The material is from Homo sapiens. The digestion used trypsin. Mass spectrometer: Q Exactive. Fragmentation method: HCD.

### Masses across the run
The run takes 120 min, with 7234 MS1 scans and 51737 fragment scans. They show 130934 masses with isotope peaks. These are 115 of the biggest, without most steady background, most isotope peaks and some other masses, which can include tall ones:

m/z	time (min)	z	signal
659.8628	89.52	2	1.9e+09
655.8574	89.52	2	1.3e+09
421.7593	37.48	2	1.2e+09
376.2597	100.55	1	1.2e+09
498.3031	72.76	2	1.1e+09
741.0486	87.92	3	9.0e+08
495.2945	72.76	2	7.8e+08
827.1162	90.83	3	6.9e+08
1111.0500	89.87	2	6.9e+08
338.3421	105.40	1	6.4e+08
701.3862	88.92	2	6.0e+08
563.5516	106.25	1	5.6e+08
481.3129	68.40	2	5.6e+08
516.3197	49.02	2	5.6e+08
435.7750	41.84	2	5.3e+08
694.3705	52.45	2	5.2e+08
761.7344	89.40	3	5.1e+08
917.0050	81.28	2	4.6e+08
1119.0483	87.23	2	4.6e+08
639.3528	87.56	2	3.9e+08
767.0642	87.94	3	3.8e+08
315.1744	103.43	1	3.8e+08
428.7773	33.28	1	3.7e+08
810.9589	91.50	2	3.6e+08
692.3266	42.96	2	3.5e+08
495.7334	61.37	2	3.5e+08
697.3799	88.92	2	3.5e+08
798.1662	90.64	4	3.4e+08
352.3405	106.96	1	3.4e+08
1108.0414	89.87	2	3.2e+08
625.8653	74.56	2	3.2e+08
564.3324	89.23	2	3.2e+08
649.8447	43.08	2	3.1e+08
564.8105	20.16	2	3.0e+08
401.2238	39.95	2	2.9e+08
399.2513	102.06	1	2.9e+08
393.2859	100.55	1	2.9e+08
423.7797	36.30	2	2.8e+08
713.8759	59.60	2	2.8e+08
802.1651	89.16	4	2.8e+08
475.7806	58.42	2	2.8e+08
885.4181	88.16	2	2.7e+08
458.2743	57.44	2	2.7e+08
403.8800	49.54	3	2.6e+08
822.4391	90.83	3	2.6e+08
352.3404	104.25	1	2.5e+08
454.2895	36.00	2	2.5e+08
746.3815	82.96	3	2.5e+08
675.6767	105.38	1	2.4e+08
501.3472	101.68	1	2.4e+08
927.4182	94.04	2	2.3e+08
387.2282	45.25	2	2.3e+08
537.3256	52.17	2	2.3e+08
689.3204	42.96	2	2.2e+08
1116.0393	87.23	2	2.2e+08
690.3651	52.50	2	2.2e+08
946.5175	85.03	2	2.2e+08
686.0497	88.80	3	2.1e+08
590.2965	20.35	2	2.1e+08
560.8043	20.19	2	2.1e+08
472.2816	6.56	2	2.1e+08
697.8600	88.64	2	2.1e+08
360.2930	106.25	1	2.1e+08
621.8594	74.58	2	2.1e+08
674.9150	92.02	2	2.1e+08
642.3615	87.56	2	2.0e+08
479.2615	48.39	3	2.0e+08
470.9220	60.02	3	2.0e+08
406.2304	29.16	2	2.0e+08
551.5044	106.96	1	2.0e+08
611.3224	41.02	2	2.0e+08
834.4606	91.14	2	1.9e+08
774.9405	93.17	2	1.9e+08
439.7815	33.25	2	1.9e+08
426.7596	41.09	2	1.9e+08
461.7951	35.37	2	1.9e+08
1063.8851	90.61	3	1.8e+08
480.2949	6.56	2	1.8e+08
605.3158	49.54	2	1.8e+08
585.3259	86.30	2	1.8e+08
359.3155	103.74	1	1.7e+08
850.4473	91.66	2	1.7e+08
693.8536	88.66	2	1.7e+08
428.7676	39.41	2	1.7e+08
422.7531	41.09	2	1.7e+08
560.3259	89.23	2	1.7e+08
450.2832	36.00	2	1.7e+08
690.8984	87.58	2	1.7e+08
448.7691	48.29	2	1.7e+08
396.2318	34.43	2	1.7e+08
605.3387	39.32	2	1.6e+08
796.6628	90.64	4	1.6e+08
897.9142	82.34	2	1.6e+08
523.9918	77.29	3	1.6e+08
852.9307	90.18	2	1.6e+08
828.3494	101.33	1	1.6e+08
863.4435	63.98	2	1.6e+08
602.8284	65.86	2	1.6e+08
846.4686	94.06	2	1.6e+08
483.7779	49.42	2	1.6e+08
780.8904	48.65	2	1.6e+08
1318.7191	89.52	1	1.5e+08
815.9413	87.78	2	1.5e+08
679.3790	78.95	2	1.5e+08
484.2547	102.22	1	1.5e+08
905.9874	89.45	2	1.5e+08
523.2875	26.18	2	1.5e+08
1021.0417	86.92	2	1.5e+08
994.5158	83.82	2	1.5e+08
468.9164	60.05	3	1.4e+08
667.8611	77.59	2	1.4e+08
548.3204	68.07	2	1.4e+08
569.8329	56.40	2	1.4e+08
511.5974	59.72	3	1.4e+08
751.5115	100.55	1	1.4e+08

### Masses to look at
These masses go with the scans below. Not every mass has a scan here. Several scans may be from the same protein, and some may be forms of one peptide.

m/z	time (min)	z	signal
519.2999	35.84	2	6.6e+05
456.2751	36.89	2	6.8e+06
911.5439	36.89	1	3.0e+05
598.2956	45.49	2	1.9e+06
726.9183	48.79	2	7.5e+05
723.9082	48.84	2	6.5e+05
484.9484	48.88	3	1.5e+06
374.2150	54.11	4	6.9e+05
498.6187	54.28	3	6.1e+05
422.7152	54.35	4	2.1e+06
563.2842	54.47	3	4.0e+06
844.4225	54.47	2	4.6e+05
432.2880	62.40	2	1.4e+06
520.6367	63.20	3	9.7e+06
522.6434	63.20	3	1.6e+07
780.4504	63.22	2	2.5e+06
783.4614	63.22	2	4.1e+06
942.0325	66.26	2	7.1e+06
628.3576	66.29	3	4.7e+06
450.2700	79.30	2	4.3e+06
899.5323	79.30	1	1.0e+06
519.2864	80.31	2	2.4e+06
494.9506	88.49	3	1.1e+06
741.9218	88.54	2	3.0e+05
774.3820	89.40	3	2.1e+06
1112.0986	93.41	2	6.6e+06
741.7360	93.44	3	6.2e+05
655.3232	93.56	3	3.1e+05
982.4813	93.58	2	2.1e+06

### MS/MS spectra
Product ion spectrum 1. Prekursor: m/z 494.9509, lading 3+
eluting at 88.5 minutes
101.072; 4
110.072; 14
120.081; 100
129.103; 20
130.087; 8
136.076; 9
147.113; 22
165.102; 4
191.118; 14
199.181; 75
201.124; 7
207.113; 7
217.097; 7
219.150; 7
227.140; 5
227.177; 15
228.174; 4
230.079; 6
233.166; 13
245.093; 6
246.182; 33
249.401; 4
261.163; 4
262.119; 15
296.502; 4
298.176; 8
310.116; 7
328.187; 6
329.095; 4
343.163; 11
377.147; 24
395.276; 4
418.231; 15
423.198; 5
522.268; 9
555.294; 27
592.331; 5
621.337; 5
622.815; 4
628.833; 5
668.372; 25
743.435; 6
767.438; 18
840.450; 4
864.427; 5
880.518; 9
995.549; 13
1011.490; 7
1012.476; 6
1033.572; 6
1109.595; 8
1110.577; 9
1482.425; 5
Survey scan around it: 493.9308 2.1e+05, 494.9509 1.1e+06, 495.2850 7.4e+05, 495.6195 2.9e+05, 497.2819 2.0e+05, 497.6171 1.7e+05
Peptide matches:
* LLFNDLVLHGDVK: high, 99%
From: Fer-1-like protein 6 (FER1L6, Q2WGJ9)
Fragment matches: 120.081: Imm-F; 199.181: a2; 246.182: y2; 555.294: y5; 668.372: y6; 377.147: internal FND; 147.113: y1; 129.103: y1-H2O; 767.438: y7; 262.119: internal FN; 227.177: b2; 418.231: y4; 110.072: Imm-H; 995.549: y9; 343.163: internal NDL; 880.518: y8; 130.087: y1-NH3; 1109.595: y10; 310.116: internal HGD; 328.187: internal DLV; 230.079: internal ND; 423.198: internal LHGD; 628.833: y11 2+

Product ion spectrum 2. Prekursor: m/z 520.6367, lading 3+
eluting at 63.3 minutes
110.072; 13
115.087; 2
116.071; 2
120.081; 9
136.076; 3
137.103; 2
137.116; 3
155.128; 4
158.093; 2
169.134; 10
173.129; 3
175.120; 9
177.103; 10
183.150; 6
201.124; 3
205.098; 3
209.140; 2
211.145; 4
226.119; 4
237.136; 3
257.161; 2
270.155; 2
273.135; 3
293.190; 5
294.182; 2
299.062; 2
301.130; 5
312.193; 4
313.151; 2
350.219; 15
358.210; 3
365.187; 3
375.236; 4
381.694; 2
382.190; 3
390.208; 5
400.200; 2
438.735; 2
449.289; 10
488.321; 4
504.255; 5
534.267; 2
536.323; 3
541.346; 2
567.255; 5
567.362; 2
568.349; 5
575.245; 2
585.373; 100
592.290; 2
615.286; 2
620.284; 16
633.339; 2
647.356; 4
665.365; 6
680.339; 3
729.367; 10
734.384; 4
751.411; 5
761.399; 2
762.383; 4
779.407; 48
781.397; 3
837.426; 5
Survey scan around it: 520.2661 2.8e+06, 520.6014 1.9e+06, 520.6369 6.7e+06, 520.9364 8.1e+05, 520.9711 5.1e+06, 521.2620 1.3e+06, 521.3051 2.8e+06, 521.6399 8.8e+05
Peptide matches:
* VLHVSENPVPLTVR: high, 99%
From: Leucine-rich repeat-containing protein 47 (LRRC47, Q8N1G4)
Fragment matches: 585.373: y5; 779.407: b7; 350.219: b3; 110.072: Imm-H; 449.289: b4; 175.120: y1; 665.365: b6; 183.150: internal PL-CO; 390.208: b7 2+; 293.190: y5 2+; 751.411: a7; 568.349: y5-NH3; 312.193: internal PLT; 211.145: internal PL; 375.236: y3; 647.356: b6-H2O; 488.321: y4; 762.383: b7-NH3; 237.136: internal HV; 201.124: internal TV; 173.129: internal TV-CO; 536.323: b5; 358.210: y3-NH3; 761.399: b7-H2O; 294.182: internal PVP; 438.735: b8 2+; 567.362: y5-H2O; 257.161: y2-NH3; 158.093: y1-NH3; 209.140: internal HV-CO; 381.694: b7-NH3 2+

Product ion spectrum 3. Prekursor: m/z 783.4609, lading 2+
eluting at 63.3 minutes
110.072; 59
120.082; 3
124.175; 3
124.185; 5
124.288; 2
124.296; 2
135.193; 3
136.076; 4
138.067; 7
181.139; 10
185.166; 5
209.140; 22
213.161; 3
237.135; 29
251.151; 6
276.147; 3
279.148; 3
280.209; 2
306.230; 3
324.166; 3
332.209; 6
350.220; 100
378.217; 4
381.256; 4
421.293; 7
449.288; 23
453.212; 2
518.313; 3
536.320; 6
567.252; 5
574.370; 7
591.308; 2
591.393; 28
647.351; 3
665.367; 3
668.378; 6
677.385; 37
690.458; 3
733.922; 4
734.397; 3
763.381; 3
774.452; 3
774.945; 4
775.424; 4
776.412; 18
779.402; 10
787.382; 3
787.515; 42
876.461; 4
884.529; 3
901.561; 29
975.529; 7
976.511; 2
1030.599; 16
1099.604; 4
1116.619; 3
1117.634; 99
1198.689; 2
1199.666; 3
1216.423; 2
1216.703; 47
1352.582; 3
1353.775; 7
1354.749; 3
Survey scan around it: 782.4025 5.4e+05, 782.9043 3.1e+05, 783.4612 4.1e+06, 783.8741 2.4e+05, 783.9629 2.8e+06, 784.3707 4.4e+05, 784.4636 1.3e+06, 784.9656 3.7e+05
Relative to scan 2, this peptide measures about 6.02 Da heavier. Shared peaks include scan 2's b3, b4, b5, b6 and b7. Moved by the same mass: scan 2's y1 to 181.139, y3 to 381.256, y5 to 591.393.
Peptide matches:
* VLHVSENPVPLTVR[Label:13C(6)]: high, 99%
From: Leucine-rich repeat-containing protein 47 (LRRC47, Q8N1G4)
Fragment matches: 350.220: b3; 1117.634: y10; 110.072: Imm-H; 1216.703: y11; 787.515: y7; 677.385: y12 2+; 901.561: y8; 237.135: internal HV; 591.393: y5; 449.288: b4; 209.140: internal HV-CO; 1030.599: y9; 779.402: b7; 181.139: y1; 574.370: y5-NH3; 421.293: a4; 975.529: b9; 536.320: b5; 668.378: y12-H2O 2+; 251.151: internal LH; 332.209: b3-H2O; 185.166: a2; 381.256: y3; 733.922: y13 2+; 774.945: p-NH3 2+; 876.461: b8; 690.458: y6; 1199.666: y11-NH3; 324.166: internal HVS; 213.161: b2; 774.452: p-H2O 2+; 665.367: b6; 647.351: b6-H2O; 884.529: y8-NH3; 518.313: b5-H2O; 453.212: internal HVSE; 280.209: y2; 1198.689: y11-H2O

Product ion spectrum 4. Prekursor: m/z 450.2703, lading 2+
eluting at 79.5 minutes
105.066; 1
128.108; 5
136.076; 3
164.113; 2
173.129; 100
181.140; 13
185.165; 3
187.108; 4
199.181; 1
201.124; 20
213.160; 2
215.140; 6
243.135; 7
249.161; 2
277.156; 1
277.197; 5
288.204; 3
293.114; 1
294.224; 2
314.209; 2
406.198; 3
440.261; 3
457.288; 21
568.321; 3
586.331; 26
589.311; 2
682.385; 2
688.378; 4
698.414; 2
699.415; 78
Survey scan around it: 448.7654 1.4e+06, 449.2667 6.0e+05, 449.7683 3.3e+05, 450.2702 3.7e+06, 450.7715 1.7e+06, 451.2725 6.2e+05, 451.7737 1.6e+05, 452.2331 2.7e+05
Peptide matches:
* SILEYLR[Label:13C(6)]: high, 99%
From: Leucine-rich repeat-containing protein 47 (LRRC47, Q8N1G4)
Fragment matches: 173.129: a2; 699.415: y5; 586.331: y4; 457.288: y3; 201.124: b2; 181.140: y1; 243.135: internal LE; 215.140: internal LE-CO; 277.197: y2-NH3; 406.198: internal LEY; 568.321: y4-H2O; 440.261: y3-NH3; 136.076: Imm-Y; 294.224: y2; 249.161: internal YL-CO; 164.113: y1-NH3; 682.385: y5-NH3; 314.209: b3; 277.156: internal YL; 293.114: internal EY

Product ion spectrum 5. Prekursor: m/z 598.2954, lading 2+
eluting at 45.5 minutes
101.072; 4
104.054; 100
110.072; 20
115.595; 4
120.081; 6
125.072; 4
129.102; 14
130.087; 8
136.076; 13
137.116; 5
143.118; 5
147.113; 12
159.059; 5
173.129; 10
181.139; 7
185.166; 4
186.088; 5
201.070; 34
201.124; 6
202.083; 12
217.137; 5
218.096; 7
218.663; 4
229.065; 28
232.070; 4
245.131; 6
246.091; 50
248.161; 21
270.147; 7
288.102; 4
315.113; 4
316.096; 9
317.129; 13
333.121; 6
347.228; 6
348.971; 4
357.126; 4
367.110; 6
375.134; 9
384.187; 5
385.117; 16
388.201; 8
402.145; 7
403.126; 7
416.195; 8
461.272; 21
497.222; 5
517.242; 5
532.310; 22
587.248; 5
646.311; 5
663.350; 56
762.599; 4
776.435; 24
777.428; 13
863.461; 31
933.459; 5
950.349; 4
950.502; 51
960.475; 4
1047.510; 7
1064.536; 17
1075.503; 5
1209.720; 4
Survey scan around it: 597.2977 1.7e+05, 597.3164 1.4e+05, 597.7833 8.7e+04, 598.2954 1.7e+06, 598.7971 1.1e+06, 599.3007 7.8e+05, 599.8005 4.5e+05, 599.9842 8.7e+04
Peptide matches:
* MNSSIMANVTK: high, 99%
From: Fer-1-like protein 6 (FER1L6, Q2WGJ9)
Fragment matches: 104.054: Imm-M; 663.350: y6; 950.502: y9; 246.091: b2; 863.461: y8; 229.065: b2-NH3; 776.435: y7; 532.310: y5; 461.272: y4; 248.161: y2; 1064.536: y10; 129.102: y1-H2O; 317.129: internal MAN; 147.113: y1; 202.083: internal NS; 173.129: internal SI-CO; 316.096: b3-NH3; 416.195: internal MANV; 130.087: y1-NH3; 1047.510: y10-NH3; 218.096: a2; 403.126: b4-NH3; 402.145: b4-H2O; 333.121: b3; 347.228: y3; 201.124: internal SI; 245.131: internal IM; 217.137: internal IM-CO; 186.088: internal AN; 315.113: b3-H2O

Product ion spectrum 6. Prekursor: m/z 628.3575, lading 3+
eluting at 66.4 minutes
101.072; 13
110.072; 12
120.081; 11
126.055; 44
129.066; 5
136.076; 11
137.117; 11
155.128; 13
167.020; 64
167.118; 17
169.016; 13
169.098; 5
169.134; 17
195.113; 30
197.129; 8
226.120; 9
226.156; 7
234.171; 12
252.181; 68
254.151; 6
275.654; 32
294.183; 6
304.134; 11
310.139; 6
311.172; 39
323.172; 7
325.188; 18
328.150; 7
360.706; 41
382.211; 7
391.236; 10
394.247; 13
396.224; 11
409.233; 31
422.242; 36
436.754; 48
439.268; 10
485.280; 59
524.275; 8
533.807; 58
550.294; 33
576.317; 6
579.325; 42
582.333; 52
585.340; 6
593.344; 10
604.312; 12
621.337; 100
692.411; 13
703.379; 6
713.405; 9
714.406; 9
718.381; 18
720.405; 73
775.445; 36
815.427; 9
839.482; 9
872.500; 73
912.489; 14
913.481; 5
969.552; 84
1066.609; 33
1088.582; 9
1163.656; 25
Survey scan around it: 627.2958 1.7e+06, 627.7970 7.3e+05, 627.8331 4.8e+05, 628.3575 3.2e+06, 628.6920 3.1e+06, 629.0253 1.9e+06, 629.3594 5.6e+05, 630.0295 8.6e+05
Peptide matches:
* PAGPVQAVPPPPPVPTEPK[Label:13C(6)15N(2)]: high, 99%
From: Splicing factor 3A subunit 1 (SF3A1, Q15459)
Fragment matches: 621.337: b7; 969.552: y9; 720.405: b8; 872.500: y8; 252.181: y2; 485.280: y9 2+; 533.807: y10 2+; 582.333: y11 2+; 436.754: y8 2+; 579.325: y5; 422.242: b5; 775.445: y7; 1066.609: y10; 550.294: b6; 195.113: internal PP; 1163.656: y11; 325.188: internal PVQ; 169.134: internal PV-CO; 167.118: internal PP-CO; 155.128: y1; 394.247: a5; 101.072: Imm-Q; 692.411: a8; 604.312: b7-NH3; 234.171: y2-H2O; 396.224: internal PVQA; 137.117: y1-H2O; 593.344: a7; 391.236: internal VPPP; 226.120: b3; 524.275: internal PVPTE; 197.129: internal PV; 328.150: internal PTE; 382.211: internal GPVQ; 323.172: b4; 703.379: b8-NH3; 585.340: internal PPPPPV; 294.183: internal VPP; 310.139: internal PTE-H2O; 254.151: internal GPV; 169.098: b2; 129.066: internal AG

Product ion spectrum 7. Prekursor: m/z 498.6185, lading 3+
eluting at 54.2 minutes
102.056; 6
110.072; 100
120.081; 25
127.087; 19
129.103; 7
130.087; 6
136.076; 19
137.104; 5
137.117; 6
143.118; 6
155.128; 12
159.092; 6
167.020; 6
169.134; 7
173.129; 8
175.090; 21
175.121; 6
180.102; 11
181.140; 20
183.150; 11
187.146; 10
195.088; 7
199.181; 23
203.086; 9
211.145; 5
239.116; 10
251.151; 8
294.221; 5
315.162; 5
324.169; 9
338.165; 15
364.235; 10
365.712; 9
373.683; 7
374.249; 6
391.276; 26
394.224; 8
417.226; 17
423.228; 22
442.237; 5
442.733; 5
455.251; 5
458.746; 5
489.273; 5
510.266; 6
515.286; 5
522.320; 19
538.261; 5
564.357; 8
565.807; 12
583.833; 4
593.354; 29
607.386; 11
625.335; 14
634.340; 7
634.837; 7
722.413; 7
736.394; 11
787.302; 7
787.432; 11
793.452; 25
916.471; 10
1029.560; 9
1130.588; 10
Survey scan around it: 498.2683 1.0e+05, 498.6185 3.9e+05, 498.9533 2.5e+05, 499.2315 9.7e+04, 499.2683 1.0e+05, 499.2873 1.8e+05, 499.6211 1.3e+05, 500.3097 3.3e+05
Peptide matches:
* LLHTLEGHAMPIR[Label:13C(6)]: high, 99%
From: Superkiller complex protein 8 (SKIC8, Q9GZS3)
Fragment matches: 110.072: Imm-H; 593.354: y5; 391.276: y3; 199.181: a2; 423.228: y11 3+; 175.090: internal AM-CO; 181.140: y1; 522.320: y4; 625.335: y11-H2O 2+; 565.807: y10 2+; 183.150: internal PI-CO; 787.432: y7; 239.116: internal HT; 364.235: b3; 1130.588: y10; 916.471: y8; 203.086: internal AM; 365.712: y6 2+; 1029.560: y9; 251.151: internal LH; 394.224: y7 2+; 634.837: y11 2+ 13C; 195.088: internal GH; 634.340: y11 2+; 374.249: y3-NH3; 102.056: Imm-E; 515.286: y9 2+; 211.145: internal PI; 294.221: y2; 458.746: y8 2+; 442.237: b8-H2O 2+

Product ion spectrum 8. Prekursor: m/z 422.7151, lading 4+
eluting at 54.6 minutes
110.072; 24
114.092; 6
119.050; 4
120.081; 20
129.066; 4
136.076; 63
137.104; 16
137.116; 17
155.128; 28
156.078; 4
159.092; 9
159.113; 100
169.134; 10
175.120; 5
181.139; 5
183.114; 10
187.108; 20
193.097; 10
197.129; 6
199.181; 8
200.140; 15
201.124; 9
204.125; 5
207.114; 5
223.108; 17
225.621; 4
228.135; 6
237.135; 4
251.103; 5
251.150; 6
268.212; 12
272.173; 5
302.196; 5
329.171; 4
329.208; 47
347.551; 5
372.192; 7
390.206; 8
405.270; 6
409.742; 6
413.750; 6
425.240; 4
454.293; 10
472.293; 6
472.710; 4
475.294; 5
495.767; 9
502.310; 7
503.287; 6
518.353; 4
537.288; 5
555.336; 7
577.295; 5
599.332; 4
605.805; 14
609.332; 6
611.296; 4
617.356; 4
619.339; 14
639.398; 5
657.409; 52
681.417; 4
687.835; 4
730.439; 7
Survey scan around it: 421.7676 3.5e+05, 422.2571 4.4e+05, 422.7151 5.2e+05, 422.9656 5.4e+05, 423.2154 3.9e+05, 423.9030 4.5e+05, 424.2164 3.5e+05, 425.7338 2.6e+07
Peptide matches:
* INSYGYGDHYIHIK[Label:13C(6)15N(2)]: high, 99%
From: DnaJ homolog subfamily A member 3, mitochondrial (DNAJA3, Q96EY1)
Fragment matches: 136.076: Imm-Y; 155.128: y1; 110.072: Imm-H; 137.116: y1-H2O; 200.140: a2; 605.805: y10 2+; 268.212: y2; 495.767: y8 2+; 409.742: y6 2+; 405.270: y3; 228.135: b2; 577.295: y9 2+; 518.353: y4; 681.417: y5

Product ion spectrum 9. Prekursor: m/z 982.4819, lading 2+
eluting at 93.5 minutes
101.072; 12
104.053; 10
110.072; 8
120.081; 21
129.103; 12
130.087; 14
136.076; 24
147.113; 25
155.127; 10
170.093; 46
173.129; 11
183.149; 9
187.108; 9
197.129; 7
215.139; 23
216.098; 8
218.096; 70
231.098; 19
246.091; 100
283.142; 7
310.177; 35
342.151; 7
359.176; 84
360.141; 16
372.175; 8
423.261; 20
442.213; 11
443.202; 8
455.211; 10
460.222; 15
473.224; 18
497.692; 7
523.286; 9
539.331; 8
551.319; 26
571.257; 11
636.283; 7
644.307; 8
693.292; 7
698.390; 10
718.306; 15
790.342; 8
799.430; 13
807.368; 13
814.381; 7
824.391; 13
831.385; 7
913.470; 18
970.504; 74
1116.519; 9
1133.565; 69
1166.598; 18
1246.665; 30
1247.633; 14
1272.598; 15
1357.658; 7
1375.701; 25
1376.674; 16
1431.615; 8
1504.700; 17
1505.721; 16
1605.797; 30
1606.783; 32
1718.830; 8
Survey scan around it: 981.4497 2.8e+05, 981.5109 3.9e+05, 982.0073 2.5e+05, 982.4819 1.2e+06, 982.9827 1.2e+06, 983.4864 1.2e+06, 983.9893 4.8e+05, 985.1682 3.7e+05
Peptide matches:
* NMLTEELYGNTFQLYK: high, 99%
From: Pumilio homolog 3 (PUM3, Q15397)
Fragment matches: 246.091: b2; 359.176: b3; 970.504: y8; 218.096: a2; 1133.565: y9; 310.177: y2; 1246.665: y10; 1605.797: y13; 551.319: y4; 1375.701: y11; 147.113: y1; 136.076: Imm-Y; 215.139: internal LT; 120.081: Imm-F; 423.261: y3; 231.098: internal TE; 473.224: internal LTEE; 913.470: y7; 360.141: internal TEE; 718.306: b6; 460.222: b4; 130.087: y1-NH3; 799.430: y6; 129.103: y1-H2O; 101.072: Imm-Q; 571.257: b5-H2O; 442.213: b4-H2O; 104.053: Imm-M; 698.390: y5; 1116.519: y9-NH3; 216.098: internal NT; 443.202: b4-NH3; 372.175: internal EEL; 197.129: internal LT-H2O; 342.151: b3-NH3; 814.381: b7-NH3; 1357.658: y11-H2O; 831.385: b7

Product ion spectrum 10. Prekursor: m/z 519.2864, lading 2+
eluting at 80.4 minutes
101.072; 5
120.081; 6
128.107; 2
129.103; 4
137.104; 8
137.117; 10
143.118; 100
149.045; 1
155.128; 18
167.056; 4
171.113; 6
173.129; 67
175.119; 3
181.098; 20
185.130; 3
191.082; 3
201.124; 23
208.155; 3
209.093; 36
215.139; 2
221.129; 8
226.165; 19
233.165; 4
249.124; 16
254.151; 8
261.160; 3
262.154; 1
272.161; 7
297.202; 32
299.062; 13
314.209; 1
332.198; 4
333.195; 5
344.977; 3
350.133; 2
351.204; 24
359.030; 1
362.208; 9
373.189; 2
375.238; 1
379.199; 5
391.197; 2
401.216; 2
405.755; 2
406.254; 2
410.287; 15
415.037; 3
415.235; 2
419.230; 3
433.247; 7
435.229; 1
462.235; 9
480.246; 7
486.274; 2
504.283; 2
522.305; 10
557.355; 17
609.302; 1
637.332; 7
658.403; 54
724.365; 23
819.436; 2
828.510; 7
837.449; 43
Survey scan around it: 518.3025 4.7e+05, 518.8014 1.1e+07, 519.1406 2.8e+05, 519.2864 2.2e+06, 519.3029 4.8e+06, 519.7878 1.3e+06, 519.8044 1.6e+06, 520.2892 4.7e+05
Peptide matches:
* TVLSDFISR: high, 99%
From: Fer-1-like protein 6 (FER1L6, Q2WGJ9)
Fragment matches: 173.129: a2; 837.449: y7; 201.124: b2; 724.365: y6; 522.305: y4; 637.332: y5; 120.081: Imm-F; 175.119: y1; 419.230: y7 2+; 350.133: internal SDF; 819.436: y7-H2O; 375.238: y3; 314.209: b3; 262.154: y2

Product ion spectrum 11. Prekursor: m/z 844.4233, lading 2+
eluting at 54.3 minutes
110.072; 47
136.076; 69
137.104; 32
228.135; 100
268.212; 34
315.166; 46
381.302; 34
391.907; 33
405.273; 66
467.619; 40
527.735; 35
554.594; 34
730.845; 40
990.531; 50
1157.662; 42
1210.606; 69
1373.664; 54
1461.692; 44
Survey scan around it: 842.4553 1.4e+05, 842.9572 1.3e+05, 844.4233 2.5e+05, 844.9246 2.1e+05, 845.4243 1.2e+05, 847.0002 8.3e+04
The same neutral mass as scan 8, at another charge and at about the same time. Recurring here: that scan's b2, y2 and y3.
Peptide matches:
* INSYGYGDHYIHIK[Label:13C(6)15N(2)]: fairly high, 90%
From: DnaJ homolog subfamily A member 3, mitochondrial (DNAJA3, Q96EY1)
Fragment matches: 228.135: b2; 1210.606: y10; 136.076: Imm-Y; 405.273: y3; 1373.664: y11; 990.531: y8; 110.072: Imm-H; 315.166: b3; 730.845: y12 2+; 268.212: y2

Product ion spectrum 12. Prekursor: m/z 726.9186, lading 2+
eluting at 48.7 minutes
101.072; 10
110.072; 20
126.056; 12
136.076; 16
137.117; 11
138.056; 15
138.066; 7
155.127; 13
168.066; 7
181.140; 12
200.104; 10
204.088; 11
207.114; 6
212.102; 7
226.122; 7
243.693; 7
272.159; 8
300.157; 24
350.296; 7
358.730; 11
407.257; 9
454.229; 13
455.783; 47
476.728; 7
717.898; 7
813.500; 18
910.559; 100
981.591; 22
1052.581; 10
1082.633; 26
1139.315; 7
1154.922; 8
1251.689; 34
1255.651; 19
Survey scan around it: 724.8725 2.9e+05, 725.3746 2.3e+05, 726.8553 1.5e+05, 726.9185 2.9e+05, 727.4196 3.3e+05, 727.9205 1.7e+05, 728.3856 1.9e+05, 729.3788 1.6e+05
Peptide matches:
* ADLATAPPHVTVVR[Label:13C(6)]: fairly high, 90%
From: Leucine-rich repeat-containing protein 47 (LRRC47, Q8N1G4)
Fragment matches: 910.559: y8; 455.783: y8 2+; 1082.633: y10; 300.157: b3; 981.591: y9; 110.072: Imm-H; 813.500: y7; 454.229: b5-H2O; 181.140: y1; 407.257: y7 2+; 272.159: a3

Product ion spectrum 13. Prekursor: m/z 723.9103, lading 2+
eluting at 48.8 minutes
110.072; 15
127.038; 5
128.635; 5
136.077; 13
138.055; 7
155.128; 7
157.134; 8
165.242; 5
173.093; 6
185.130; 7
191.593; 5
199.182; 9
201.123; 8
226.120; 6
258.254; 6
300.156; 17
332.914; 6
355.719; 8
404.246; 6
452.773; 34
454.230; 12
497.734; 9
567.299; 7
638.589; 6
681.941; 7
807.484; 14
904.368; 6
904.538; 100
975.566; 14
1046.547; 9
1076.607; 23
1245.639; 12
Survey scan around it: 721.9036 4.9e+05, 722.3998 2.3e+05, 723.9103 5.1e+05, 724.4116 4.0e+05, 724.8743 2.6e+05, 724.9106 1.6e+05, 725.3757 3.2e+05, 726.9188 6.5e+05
Compared with scan 12, the neutral mass is about 6.02 Da lighter. Shared peaks include scan 12's b3. Shifted by that mass, divided by the ion's charge: scan 12's y7 to 807.484, y7 2+ to 404.246, y8 to 904.538, y8 2+ to 452.773, y9 to 975.566.
Peptide matches:
* ADLATAPPHVTVVR: fairly high, 90%
From: Leucine-rich repeat-containing protein 47 (LRRC47, Q8N1G4)
Fragment matches: 904.538: y8; 452.773: y8 2+; 300.156: b3; 110.072: Imm-H; 807.484: y7; 975.566: y9; 454.230: b5-H2O; 201.123: internal VT; 157.134: internal LA-CO; 185.130: internal LA; 404.246: y7 2+; 173.093: internal AT

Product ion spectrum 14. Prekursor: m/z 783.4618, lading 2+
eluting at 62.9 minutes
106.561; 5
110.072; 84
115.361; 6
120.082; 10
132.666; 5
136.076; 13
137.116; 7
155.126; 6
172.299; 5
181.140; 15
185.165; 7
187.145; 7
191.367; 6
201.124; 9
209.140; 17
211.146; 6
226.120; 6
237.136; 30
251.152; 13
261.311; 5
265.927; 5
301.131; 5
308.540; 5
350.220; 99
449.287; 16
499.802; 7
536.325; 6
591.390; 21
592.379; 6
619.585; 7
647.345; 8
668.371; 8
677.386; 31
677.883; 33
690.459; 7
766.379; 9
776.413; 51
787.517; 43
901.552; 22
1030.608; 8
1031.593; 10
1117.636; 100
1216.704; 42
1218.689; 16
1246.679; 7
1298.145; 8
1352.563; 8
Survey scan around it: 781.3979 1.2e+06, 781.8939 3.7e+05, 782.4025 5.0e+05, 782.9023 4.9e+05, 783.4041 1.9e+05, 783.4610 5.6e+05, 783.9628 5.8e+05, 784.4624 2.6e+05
Same precursor as scan 3 and at about the same time. Recurring here: that scan's y5, y6, y7, y8, y9, y10, y11 and y12 2+.
Peptide matches:
* VLHVSENPVPLTVR[Label:13C(6)]: high, 99%
From: Leucine-rich repeat-containing protein 47 (LRRC47, Q8N1G4)
Fragment matches: 1117.636: y10; 350.220: b3; 110.072: Imm-H; 787.517: y7; 1216.704: y11; 677.883: y12 2+ 13C; 677.386: y12 2+; 237.136: internal HV; 901.552: y8; 591.390: y5; 209.140: internal HV-CO; 449.287: b4; 181.140: y1; 251.152: internal LH; 201.124: internal TV; 1030.608: y9; 668.371: y12-H2O 2+; 647.345: b6-H2O; 185.165: a2; 690.459: y6; 536.325: b5; 211.146: internal PL

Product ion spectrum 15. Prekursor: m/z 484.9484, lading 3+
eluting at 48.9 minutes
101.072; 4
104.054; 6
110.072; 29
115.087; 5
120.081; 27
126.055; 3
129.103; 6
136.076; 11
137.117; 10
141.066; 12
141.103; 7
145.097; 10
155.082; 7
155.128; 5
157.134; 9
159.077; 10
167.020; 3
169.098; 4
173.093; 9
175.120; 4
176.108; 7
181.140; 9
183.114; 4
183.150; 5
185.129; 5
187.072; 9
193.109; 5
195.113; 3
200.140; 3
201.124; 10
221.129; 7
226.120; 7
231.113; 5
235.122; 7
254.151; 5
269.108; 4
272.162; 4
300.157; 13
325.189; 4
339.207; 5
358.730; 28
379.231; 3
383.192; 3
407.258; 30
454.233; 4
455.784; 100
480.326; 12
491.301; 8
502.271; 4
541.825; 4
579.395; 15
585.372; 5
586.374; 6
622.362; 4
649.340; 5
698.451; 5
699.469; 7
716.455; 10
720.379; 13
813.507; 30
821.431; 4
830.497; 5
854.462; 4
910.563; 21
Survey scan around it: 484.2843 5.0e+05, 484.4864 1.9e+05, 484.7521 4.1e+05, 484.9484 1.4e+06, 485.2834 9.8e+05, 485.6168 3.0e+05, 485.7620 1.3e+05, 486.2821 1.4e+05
The same neutral mass as scan 12, at another charge and at about the same time. Recurring here: that scan's b3, y1, y7, y7 2+, y8 and y8 2+.
Peptide matches:
* ADLATAPPHVTVVR[Label:13C(6)]: high, 99%
From: Leucine-rich repeat-containing protein 47 (LRRC47, Q8N1G4)
Fragment matches: 455.784: y8 2+; 813.507: y7; 407.258: y7 2+; 110.072: Imm-H; 358.730: y6 2+; 910.563: y8; 579.395: y5; 300.157: b3; 480.326: y4; 201.124: internal VT; 145.097: internal AT-CO; 716.455: y6; 159.077: a2; 187.072: b2; 181.140: y1; 173.093: internal AT; 157.134: internal LA-CO; 491.301: y9 2+; 155.082: internal AT-H2O; 235.122: internal PH; 141.103: internal AP-CO; 185.129: internal LA; 169.098: internal AP; 183.114: internal VT-H2O; 272.162: a3; 541.825: y10 2+; 454.233: b5-H2O; 195.113: internal PP

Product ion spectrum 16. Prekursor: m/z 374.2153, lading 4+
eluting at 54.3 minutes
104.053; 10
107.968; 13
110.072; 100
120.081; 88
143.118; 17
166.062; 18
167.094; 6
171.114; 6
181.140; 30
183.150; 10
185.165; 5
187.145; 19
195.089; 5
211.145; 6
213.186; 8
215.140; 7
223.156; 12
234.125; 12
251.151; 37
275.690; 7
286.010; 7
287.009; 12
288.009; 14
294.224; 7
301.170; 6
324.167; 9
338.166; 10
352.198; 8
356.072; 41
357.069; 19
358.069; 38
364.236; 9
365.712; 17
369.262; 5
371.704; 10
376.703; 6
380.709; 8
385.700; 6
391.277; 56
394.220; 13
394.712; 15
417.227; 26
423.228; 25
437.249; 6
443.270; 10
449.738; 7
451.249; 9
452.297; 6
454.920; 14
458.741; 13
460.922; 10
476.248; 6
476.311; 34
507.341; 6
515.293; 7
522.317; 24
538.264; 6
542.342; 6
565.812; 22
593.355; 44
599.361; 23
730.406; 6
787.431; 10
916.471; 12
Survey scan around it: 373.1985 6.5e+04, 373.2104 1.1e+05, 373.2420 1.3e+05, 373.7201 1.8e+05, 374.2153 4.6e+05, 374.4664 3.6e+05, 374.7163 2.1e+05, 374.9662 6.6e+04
The same neutral mass as scan 7, at another charge and at about the same time. Recurring here: scan 7's y6 2+, y7, y7 2+, y8, y8 2+, y9 2+, y10 2+ and y11 3+.
Peptide matches:
* LLHTLEGHAMPIR[Label:13C(6)]: high, 99%
From: Superkiller complex protein 8 (SKIC8, Q9GZS3)
Fragment matches: 110.072: Imm-H; 391.277: y3; 593.355: y5; 251.151: internal LH; 181.140: y1; 423.228: y11 3+; 522.317: y4; 565.812: y10 2+; 187.145: internal TL-CO; 365.712: y6 2+; 394.220: y7 2+; 458.741: y8 2+; 223.156: internal LH-CO; 916.471: y8; 460.922: y12 3+; 183.150: internal PI-CO; 787.431: y7; 104.053: Imm-M; 364.236: b3; 451.249: b8 2+; 352.198: internal LHT; 215.140: internal TL; 449.738: y8-H2O 2+; 294.224: y2; 515.293: y9 2+; 211.145: internal PI; 301.170: b8 3+; 167.094: internal GH-CO; 730.406: y6; 195.089: internal GH

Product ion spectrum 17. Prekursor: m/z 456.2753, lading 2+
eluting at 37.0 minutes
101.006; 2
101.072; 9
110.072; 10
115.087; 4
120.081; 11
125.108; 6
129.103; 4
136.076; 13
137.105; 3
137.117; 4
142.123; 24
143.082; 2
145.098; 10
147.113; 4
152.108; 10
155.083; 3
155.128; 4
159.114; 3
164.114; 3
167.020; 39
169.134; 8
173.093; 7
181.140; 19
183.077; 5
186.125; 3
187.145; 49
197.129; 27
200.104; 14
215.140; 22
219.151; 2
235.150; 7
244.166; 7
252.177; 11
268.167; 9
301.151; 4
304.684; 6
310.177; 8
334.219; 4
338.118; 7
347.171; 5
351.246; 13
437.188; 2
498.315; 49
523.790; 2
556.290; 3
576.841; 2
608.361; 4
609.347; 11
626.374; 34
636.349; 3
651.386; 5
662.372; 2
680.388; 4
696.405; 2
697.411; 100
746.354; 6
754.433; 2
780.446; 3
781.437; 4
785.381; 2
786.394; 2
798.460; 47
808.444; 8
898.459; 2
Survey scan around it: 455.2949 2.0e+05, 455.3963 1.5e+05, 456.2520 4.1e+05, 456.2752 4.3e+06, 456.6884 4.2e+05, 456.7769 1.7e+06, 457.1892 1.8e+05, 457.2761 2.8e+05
Peptide matches:
* LTAQFVAR[Label:13C(6)]: high, 99%
From: Splicing factor 3A subunit 1 (SF3A1, Q15459)
Fragment matches: 697.411: y6; 498.315: y4; 187.145: a2; 798.460: y7; 626.374: y5; 197.129: b2-H2O; 215.140: b2; 181.140: y1; 200.104: internal AQ; 351.246: y3; 120.081: Imm-F; 252.177: y2; 609.347: y5-NH3; 145.098: internal TA-CO; 101.072: Imm-Q; 268.167: b3-H2O; 235.150: y2-NH3; 173.093: internal TA; 347.171: internal AQF; 680.388: y6-NH3; 781.437: y7-NH3; 334.219: y3-NH3; 301.151: internal TAQ; 155.083: internal TA-H2O; 780.446: y7-H2O; 164.114: y1-NH3

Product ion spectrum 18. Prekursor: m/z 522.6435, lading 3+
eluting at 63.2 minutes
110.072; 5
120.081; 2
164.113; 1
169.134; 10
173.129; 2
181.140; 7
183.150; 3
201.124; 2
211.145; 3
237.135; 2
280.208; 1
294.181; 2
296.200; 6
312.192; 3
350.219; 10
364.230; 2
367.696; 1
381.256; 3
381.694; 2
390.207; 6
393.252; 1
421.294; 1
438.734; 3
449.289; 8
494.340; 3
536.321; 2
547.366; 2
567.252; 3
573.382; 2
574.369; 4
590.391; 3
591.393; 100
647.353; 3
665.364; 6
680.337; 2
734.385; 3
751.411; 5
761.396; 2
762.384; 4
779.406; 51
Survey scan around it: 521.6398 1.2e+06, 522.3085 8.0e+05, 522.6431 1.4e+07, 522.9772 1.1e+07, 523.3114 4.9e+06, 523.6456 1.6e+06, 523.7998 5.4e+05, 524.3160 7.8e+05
The same neutral mass as scan 14, at another charge and at about the same time. Recurring here: scan 14's b3, b4, b5, y1 and y5.
Peptide matches:
* VLHVSENPVPLTVR[Label:13C(6)]: high, 99%
From: Leucine-rich repeat-containing protein 47 (LRRC47, Q8N1G4)
Fragment matches: 591.393: y5; 779.406: b7; 350.219: b3; 449.289: b4; 181.140: y1; 296.200: y5 2+; 390.207: b7 2+; 665.364: b6; 751.411: a7; 110.072: Imm-H; 574.369: y5-NH3; 762.384: b7-NH3; 183.150: internal PL-CO; 312.192: internal PLT; 494.340: y4; 438.734: b8 2+; 381.256: y3; 211.145: internal PL; 647.353: b6-H2O; 536.321: b5; 381.694: b7-NH3 2+; 201.124: internal TV; 237.135: internal HV; 364.230: y3-NH3; 294.181: internal PVP; 761.396: b7-H2O; 573.382: y5-H2O; 173.129: internal TV-CO; 421.294: a4; 280.208: y2; 164.113: y1-NH3

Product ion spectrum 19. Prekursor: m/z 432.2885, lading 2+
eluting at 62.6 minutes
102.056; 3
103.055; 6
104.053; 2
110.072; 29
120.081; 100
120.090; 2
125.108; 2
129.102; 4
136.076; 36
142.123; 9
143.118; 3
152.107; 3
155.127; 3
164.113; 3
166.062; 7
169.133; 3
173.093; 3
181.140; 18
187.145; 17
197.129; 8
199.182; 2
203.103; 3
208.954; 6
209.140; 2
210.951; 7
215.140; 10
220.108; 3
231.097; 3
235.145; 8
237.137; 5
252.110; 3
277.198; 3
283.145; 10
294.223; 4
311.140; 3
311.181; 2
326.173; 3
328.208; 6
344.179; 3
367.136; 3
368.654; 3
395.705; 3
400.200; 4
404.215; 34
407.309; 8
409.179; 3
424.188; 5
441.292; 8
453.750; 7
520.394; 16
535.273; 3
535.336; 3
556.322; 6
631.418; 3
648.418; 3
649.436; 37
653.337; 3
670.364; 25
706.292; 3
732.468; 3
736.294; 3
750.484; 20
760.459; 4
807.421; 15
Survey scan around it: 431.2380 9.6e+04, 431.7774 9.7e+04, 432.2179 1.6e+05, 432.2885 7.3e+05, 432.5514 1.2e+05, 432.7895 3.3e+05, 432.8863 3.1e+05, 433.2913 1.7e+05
Peptide matches:
* LTELLLR[Label:13C(6)]: high, 99%
From: NADPH:adrenodoxin oxidoreductase, mitochondrial (FDXR, P22570) (or a close relative)
Fragment matches: 649.436: y5; 750.484: y6; 181.140: y1; 187.145: a2; 520.394: y4; 215.140: b2; 197.129: b2-H2O; 407.309: y3; 294.223: y2; 164.113: y1-NH3; 344.179: b3; 732.468: y6-H2O; 326.173: b3-H2O; 102.056: Imm-E; 277.198: y2-NH3

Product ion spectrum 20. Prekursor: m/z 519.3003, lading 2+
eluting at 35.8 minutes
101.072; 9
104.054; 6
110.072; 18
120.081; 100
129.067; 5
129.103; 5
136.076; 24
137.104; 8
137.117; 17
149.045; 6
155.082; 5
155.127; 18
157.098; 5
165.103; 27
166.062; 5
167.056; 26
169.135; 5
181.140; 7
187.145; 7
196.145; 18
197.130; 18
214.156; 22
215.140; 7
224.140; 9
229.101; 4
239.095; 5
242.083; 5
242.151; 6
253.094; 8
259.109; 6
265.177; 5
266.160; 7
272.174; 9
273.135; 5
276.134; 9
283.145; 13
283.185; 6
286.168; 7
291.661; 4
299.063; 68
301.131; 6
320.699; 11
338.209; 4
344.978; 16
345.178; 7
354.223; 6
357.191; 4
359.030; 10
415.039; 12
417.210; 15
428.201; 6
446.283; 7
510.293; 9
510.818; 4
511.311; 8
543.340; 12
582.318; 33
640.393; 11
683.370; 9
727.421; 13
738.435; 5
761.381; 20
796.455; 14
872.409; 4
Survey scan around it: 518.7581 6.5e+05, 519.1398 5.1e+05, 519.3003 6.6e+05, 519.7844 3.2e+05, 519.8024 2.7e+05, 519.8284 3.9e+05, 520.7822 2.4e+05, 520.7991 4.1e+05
Peptide matches:
* QILTPMAQK[Label:13C(6)15N(2)]: high, 99%
From: Pumilio homolog 3 (PUM3, Q15397)
Fragment matches: 582.318: y5; 214.156: a2; 155.127: y1; 137.117: y1-H2O; 796.455: y7; 283.145: y5-NH3 2+; 683.370: y6; 510.293: p-H2O 2+; 101.072: a1; 224.140: b2-H2O; 266.160: y2-NH3; 354.223: y3; 283.185: y2; 104.054: Imm-M; 428.201: internal PMAQ; 242.151: b2; 265.177: y2-H2O; 338.209: b3-NH3; 291.661: y5 2+

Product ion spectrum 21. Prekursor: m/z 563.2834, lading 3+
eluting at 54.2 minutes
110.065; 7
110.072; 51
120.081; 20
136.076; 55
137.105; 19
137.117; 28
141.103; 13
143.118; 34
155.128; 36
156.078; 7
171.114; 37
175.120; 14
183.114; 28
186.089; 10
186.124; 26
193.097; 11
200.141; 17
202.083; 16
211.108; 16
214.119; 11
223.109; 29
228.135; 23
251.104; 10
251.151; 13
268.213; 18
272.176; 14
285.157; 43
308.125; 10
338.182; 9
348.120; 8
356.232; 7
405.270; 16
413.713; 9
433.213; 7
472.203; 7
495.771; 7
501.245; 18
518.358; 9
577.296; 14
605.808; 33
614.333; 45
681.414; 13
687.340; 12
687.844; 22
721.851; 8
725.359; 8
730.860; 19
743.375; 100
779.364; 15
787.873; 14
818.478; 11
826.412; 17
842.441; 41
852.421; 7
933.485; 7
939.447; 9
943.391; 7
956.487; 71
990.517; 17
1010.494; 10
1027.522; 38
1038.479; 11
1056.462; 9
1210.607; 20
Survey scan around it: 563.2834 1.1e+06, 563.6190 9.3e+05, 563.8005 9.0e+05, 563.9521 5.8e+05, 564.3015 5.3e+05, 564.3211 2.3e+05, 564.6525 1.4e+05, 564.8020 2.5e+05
Same neutral mass as scan 8, at another charge and at about the same time. Shared peaks include scan 8's y1, y2, y3, y4, y5, y8 2+, y9 2+ and y10 2+.
Peptide matches:
* INSYGYGDHYIHIK[Label:13C(6)15N(2)]: high, 99%
From: DnaJ homolog subfamily A member 3, mitochondrial (DNAJA3, Q96EY1)
Fragment matches: 136.076: Imm-Y; 110.072: Imm-H; 155.128: y1; 605.808: y10 2+; 137.117: y1-H2O; 228.135: b2; 1210.607: y10; 730.860: y12 2+; 268.213: y2; 990.517: y8; 200.141: a2; 211.108: b2-NH3; 405.270: y3; 779.364: y13-NH3 2+; 577.296: y9 2+; 787.873: y13 2+; 681.414: y5; 687.340: y11 2+; 818.478: y6; 308.125: internal SYG; 518.358: y4; 721.851: y12-H2O 2+; 495.771: y8 2+; 933.485: y7

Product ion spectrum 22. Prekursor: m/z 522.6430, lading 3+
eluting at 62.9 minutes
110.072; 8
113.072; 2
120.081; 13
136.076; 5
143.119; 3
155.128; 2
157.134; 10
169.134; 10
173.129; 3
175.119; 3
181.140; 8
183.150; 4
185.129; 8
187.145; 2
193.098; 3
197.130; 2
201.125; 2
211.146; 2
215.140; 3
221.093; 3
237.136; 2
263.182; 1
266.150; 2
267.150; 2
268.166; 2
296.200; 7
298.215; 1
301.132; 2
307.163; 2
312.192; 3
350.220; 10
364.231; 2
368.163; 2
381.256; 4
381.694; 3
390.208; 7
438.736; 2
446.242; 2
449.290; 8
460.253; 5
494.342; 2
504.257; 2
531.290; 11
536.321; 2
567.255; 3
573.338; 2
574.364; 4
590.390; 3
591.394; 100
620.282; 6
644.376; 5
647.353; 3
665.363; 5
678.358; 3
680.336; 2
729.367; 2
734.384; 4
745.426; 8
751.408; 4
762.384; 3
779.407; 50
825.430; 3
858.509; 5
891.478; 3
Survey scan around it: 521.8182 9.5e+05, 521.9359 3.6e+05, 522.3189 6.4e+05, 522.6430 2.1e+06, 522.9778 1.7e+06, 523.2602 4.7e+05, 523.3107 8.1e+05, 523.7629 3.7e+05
Same neutral mass as scan 3, at another charge and at about the same time. The peaks in common include scan 3's b3, b4, b5, b6, b7, y1, y3 and y5.
Peptide matches:
* VLHVSENPVPLTVR[Label:13C(6)]: high, 99%
From: Leucine-rich repeat-containing protein 47 (LRRC47, Q8N1G4)
Fragment matches: 591.394: y5; 779.407: b7; 350.220: b3; 169.134: internal PV-CO; 110.072: Imm-H; 181.140: y1; 449.290: b4; 390.208: b7 2+; 296.200: y5 2+; 665.363: b6; 574.364: y5-NH3; 751.408: a7; 183.150: internal PL-CO; 381.256: y3; 312.192: internal PLT; 647.353: b6-H2O; 381.694: b7-NH3 2+; 762.384: b7-NH3; 215.140: internal LT; 173.129: internal TV-CO; 201.125: internal TV; 536.321: b5; 494.342: y4; 211.146: internal PL; 438.736: b8 2+; 237.136: internal HV; 364.231: y3-NH3; 187.145: internal LT-CO; 197.130: internal PV; 263.182: y2-NH3

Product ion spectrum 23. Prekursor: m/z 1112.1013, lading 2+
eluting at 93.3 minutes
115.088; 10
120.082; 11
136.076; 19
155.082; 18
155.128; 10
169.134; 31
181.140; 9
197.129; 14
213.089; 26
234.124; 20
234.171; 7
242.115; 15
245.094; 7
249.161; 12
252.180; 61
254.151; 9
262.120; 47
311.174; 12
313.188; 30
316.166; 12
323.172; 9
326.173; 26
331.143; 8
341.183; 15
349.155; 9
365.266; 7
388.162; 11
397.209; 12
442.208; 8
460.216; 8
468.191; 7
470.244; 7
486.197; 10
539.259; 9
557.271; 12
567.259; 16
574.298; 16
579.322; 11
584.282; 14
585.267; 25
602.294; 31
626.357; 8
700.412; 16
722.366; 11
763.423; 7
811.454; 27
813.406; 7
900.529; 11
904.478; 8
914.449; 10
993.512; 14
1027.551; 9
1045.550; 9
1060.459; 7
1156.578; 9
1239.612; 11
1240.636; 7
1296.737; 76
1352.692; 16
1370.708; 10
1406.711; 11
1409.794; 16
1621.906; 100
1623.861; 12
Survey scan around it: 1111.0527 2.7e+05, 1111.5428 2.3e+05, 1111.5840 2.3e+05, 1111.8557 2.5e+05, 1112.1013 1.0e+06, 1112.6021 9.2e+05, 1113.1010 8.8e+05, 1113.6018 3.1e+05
Peptide matches:
* NFSGPVPDLPEGITVAYTIPK[Label:13C(6)15N(2)]: high, 99%
From: Ubiquitin-like modifier-activating enzyme 5 (UBA5, Q9GZZ9)
Fragment matches: 1621.906: y15; 1296.737: y12; 252.180: y2; 262.120: b2; 602.294: b6; 169.134: internal PV-CO; 811.454: y15 2+; 326.173: internal PDL; 213.089: internal PD; 585.267: b6-NH3; 234.124: a2; 136.076: Imm-Y; 155.082: internal GP; 700.412: y6; 1409.794: y13; 574.298: a6; 242.115: internal SGP; 341.183: internal SGPV; 197.129: internal PV; 584.282: b6-H2O; 397.209: internal LPEG; 1406.711: b14-H2O; 900.529: y8; 120.082: Imm-F; 388.162: b4-H2O; 486.197: b5-NH3; 155.128: y1; 254.151: internal GPV; 349.155: b3; 331.143: b3-H2O; 234.171: y2-H2O; 365.266: y3; 245.094: b2-NH3

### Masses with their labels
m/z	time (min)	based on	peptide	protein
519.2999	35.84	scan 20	QILTPMAQK[Label:13C(6)15N(2)]	PUM3
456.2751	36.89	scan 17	LTAQFVAR[Label:13C(6)]	SF3A1
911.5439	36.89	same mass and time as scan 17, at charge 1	LTAQFVAR[Label:13C(6)]	SF3A1
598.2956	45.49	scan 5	MNSSIMANVTK	FER1L6
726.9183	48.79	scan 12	ADLATAPPHVTVVR[Label:13C(6)]	LRRC47
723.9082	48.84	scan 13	ADLATAPPHVTVVR	LRRC47
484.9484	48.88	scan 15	ADLATAPPHVTVVR[Label:13C(6)]	LRRC47
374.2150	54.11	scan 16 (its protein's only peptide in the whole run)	LLHTLEGHAMPIR[Label:13C(6)]	SKIC8 (rests on one peptide)
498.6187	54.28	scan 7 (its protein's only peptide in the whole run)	LLHTLEGHAMPIR[Label:13C(6)]	SKIC8 (rests on one peptide)
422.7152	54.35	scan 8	INSYGYGDHYIHIK[Label:13C(6)15N(2)]	DNAJA3
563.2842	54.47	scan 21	INSYGYGDHYIHIK[Label:13C(6)15N(2)]	DNAJA3
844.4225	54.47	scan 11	INSYGYGDHYIHIK[Label:13C(6)15N(2)]	DNAJA3
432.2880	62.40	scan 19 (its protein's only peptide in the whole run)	LTELLLR[Label:13C(6)]	FDXR (or a close relative) (rests on one peptide)
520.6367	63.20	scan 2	VLHVSENPVPLTVR	LRRC47
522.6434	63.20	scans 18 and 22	VLHVSENPVPLTVR[Label:13C(6)]	LRRC47
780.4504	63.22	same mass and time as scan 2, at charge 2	VLHVSENPVPLTVR	LRRC47
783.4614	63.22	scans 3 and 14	VLHVSENPVPLTVR[Label:13C(6)]	LRRC47
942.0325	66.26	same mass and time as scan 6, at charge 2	PAGPVQAVPPPPPVPTEPK[Label:13C(6)15N(2)]	SF3A1
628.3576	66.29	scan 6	PAGPVQAVPPPPPVPTEPK[Label:13C(6)15N(2)]	SF3A1
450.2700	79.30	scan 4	SILEYLR[Label:13C(6)]	LRRC47
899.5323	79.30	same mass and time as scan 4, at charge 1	SILEYLR[Label:13C(6)]	LRRC47
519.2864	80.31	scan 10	TVLSDFISR	FER1L6
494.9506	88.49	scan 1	LLFNDLVLHGDVK	FER1L6
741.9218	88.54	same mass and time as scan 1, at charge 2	LLFNDLVLHGDVK	FER1L6
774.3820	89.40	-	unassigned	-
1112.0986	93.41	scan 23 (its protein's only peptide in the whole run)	NFSGPVPDLPEGITVAYTIPK[Label:13C(6)15N(2)]	UBA5 (rests on one peptide)
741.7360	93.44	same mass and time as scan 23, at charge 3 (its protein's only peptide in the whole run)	NFSGPVPDLPEGITVAYTIPK[Label:13C(6)15N(2)]	UBA5 (rests on one peptide)
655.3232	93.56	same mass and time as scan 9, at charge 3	NMLTEELYGNTFQLYK	PUM3
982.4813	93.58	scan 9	NMLTEELYGNTFQLYK	PUM3

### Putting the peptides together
- Scans 1, 5 and 10: 3 peptides of Fer-1-like protein 6 (FER1L6, Q2WGJ9). These scans cover residues 258-268, 631-639 and 877-889 of its 1857 residues.
- Scans 2, 3, 4, 12, 13, 14, 15, 18 and 22: 3 peptides of Leucine-rich repeat-containing protein 47 (LRRC47, Q8N1G4). These scans cover residues 253-259, 311-324 and 570-583 of its 583 residues.
- Scans 6 and 17: 2 peptides of Splicing factor 3A subunit 1 (SF3A1, Q15459). These scans cover residues 2-20 and 169-176 of its 793 residues.
- Scans 9 and 20: 2 peptides of Pumilio homolog 3 (PUM3, Q15397). These scans cover residues 269-284 and 311-319 of its 648 residues.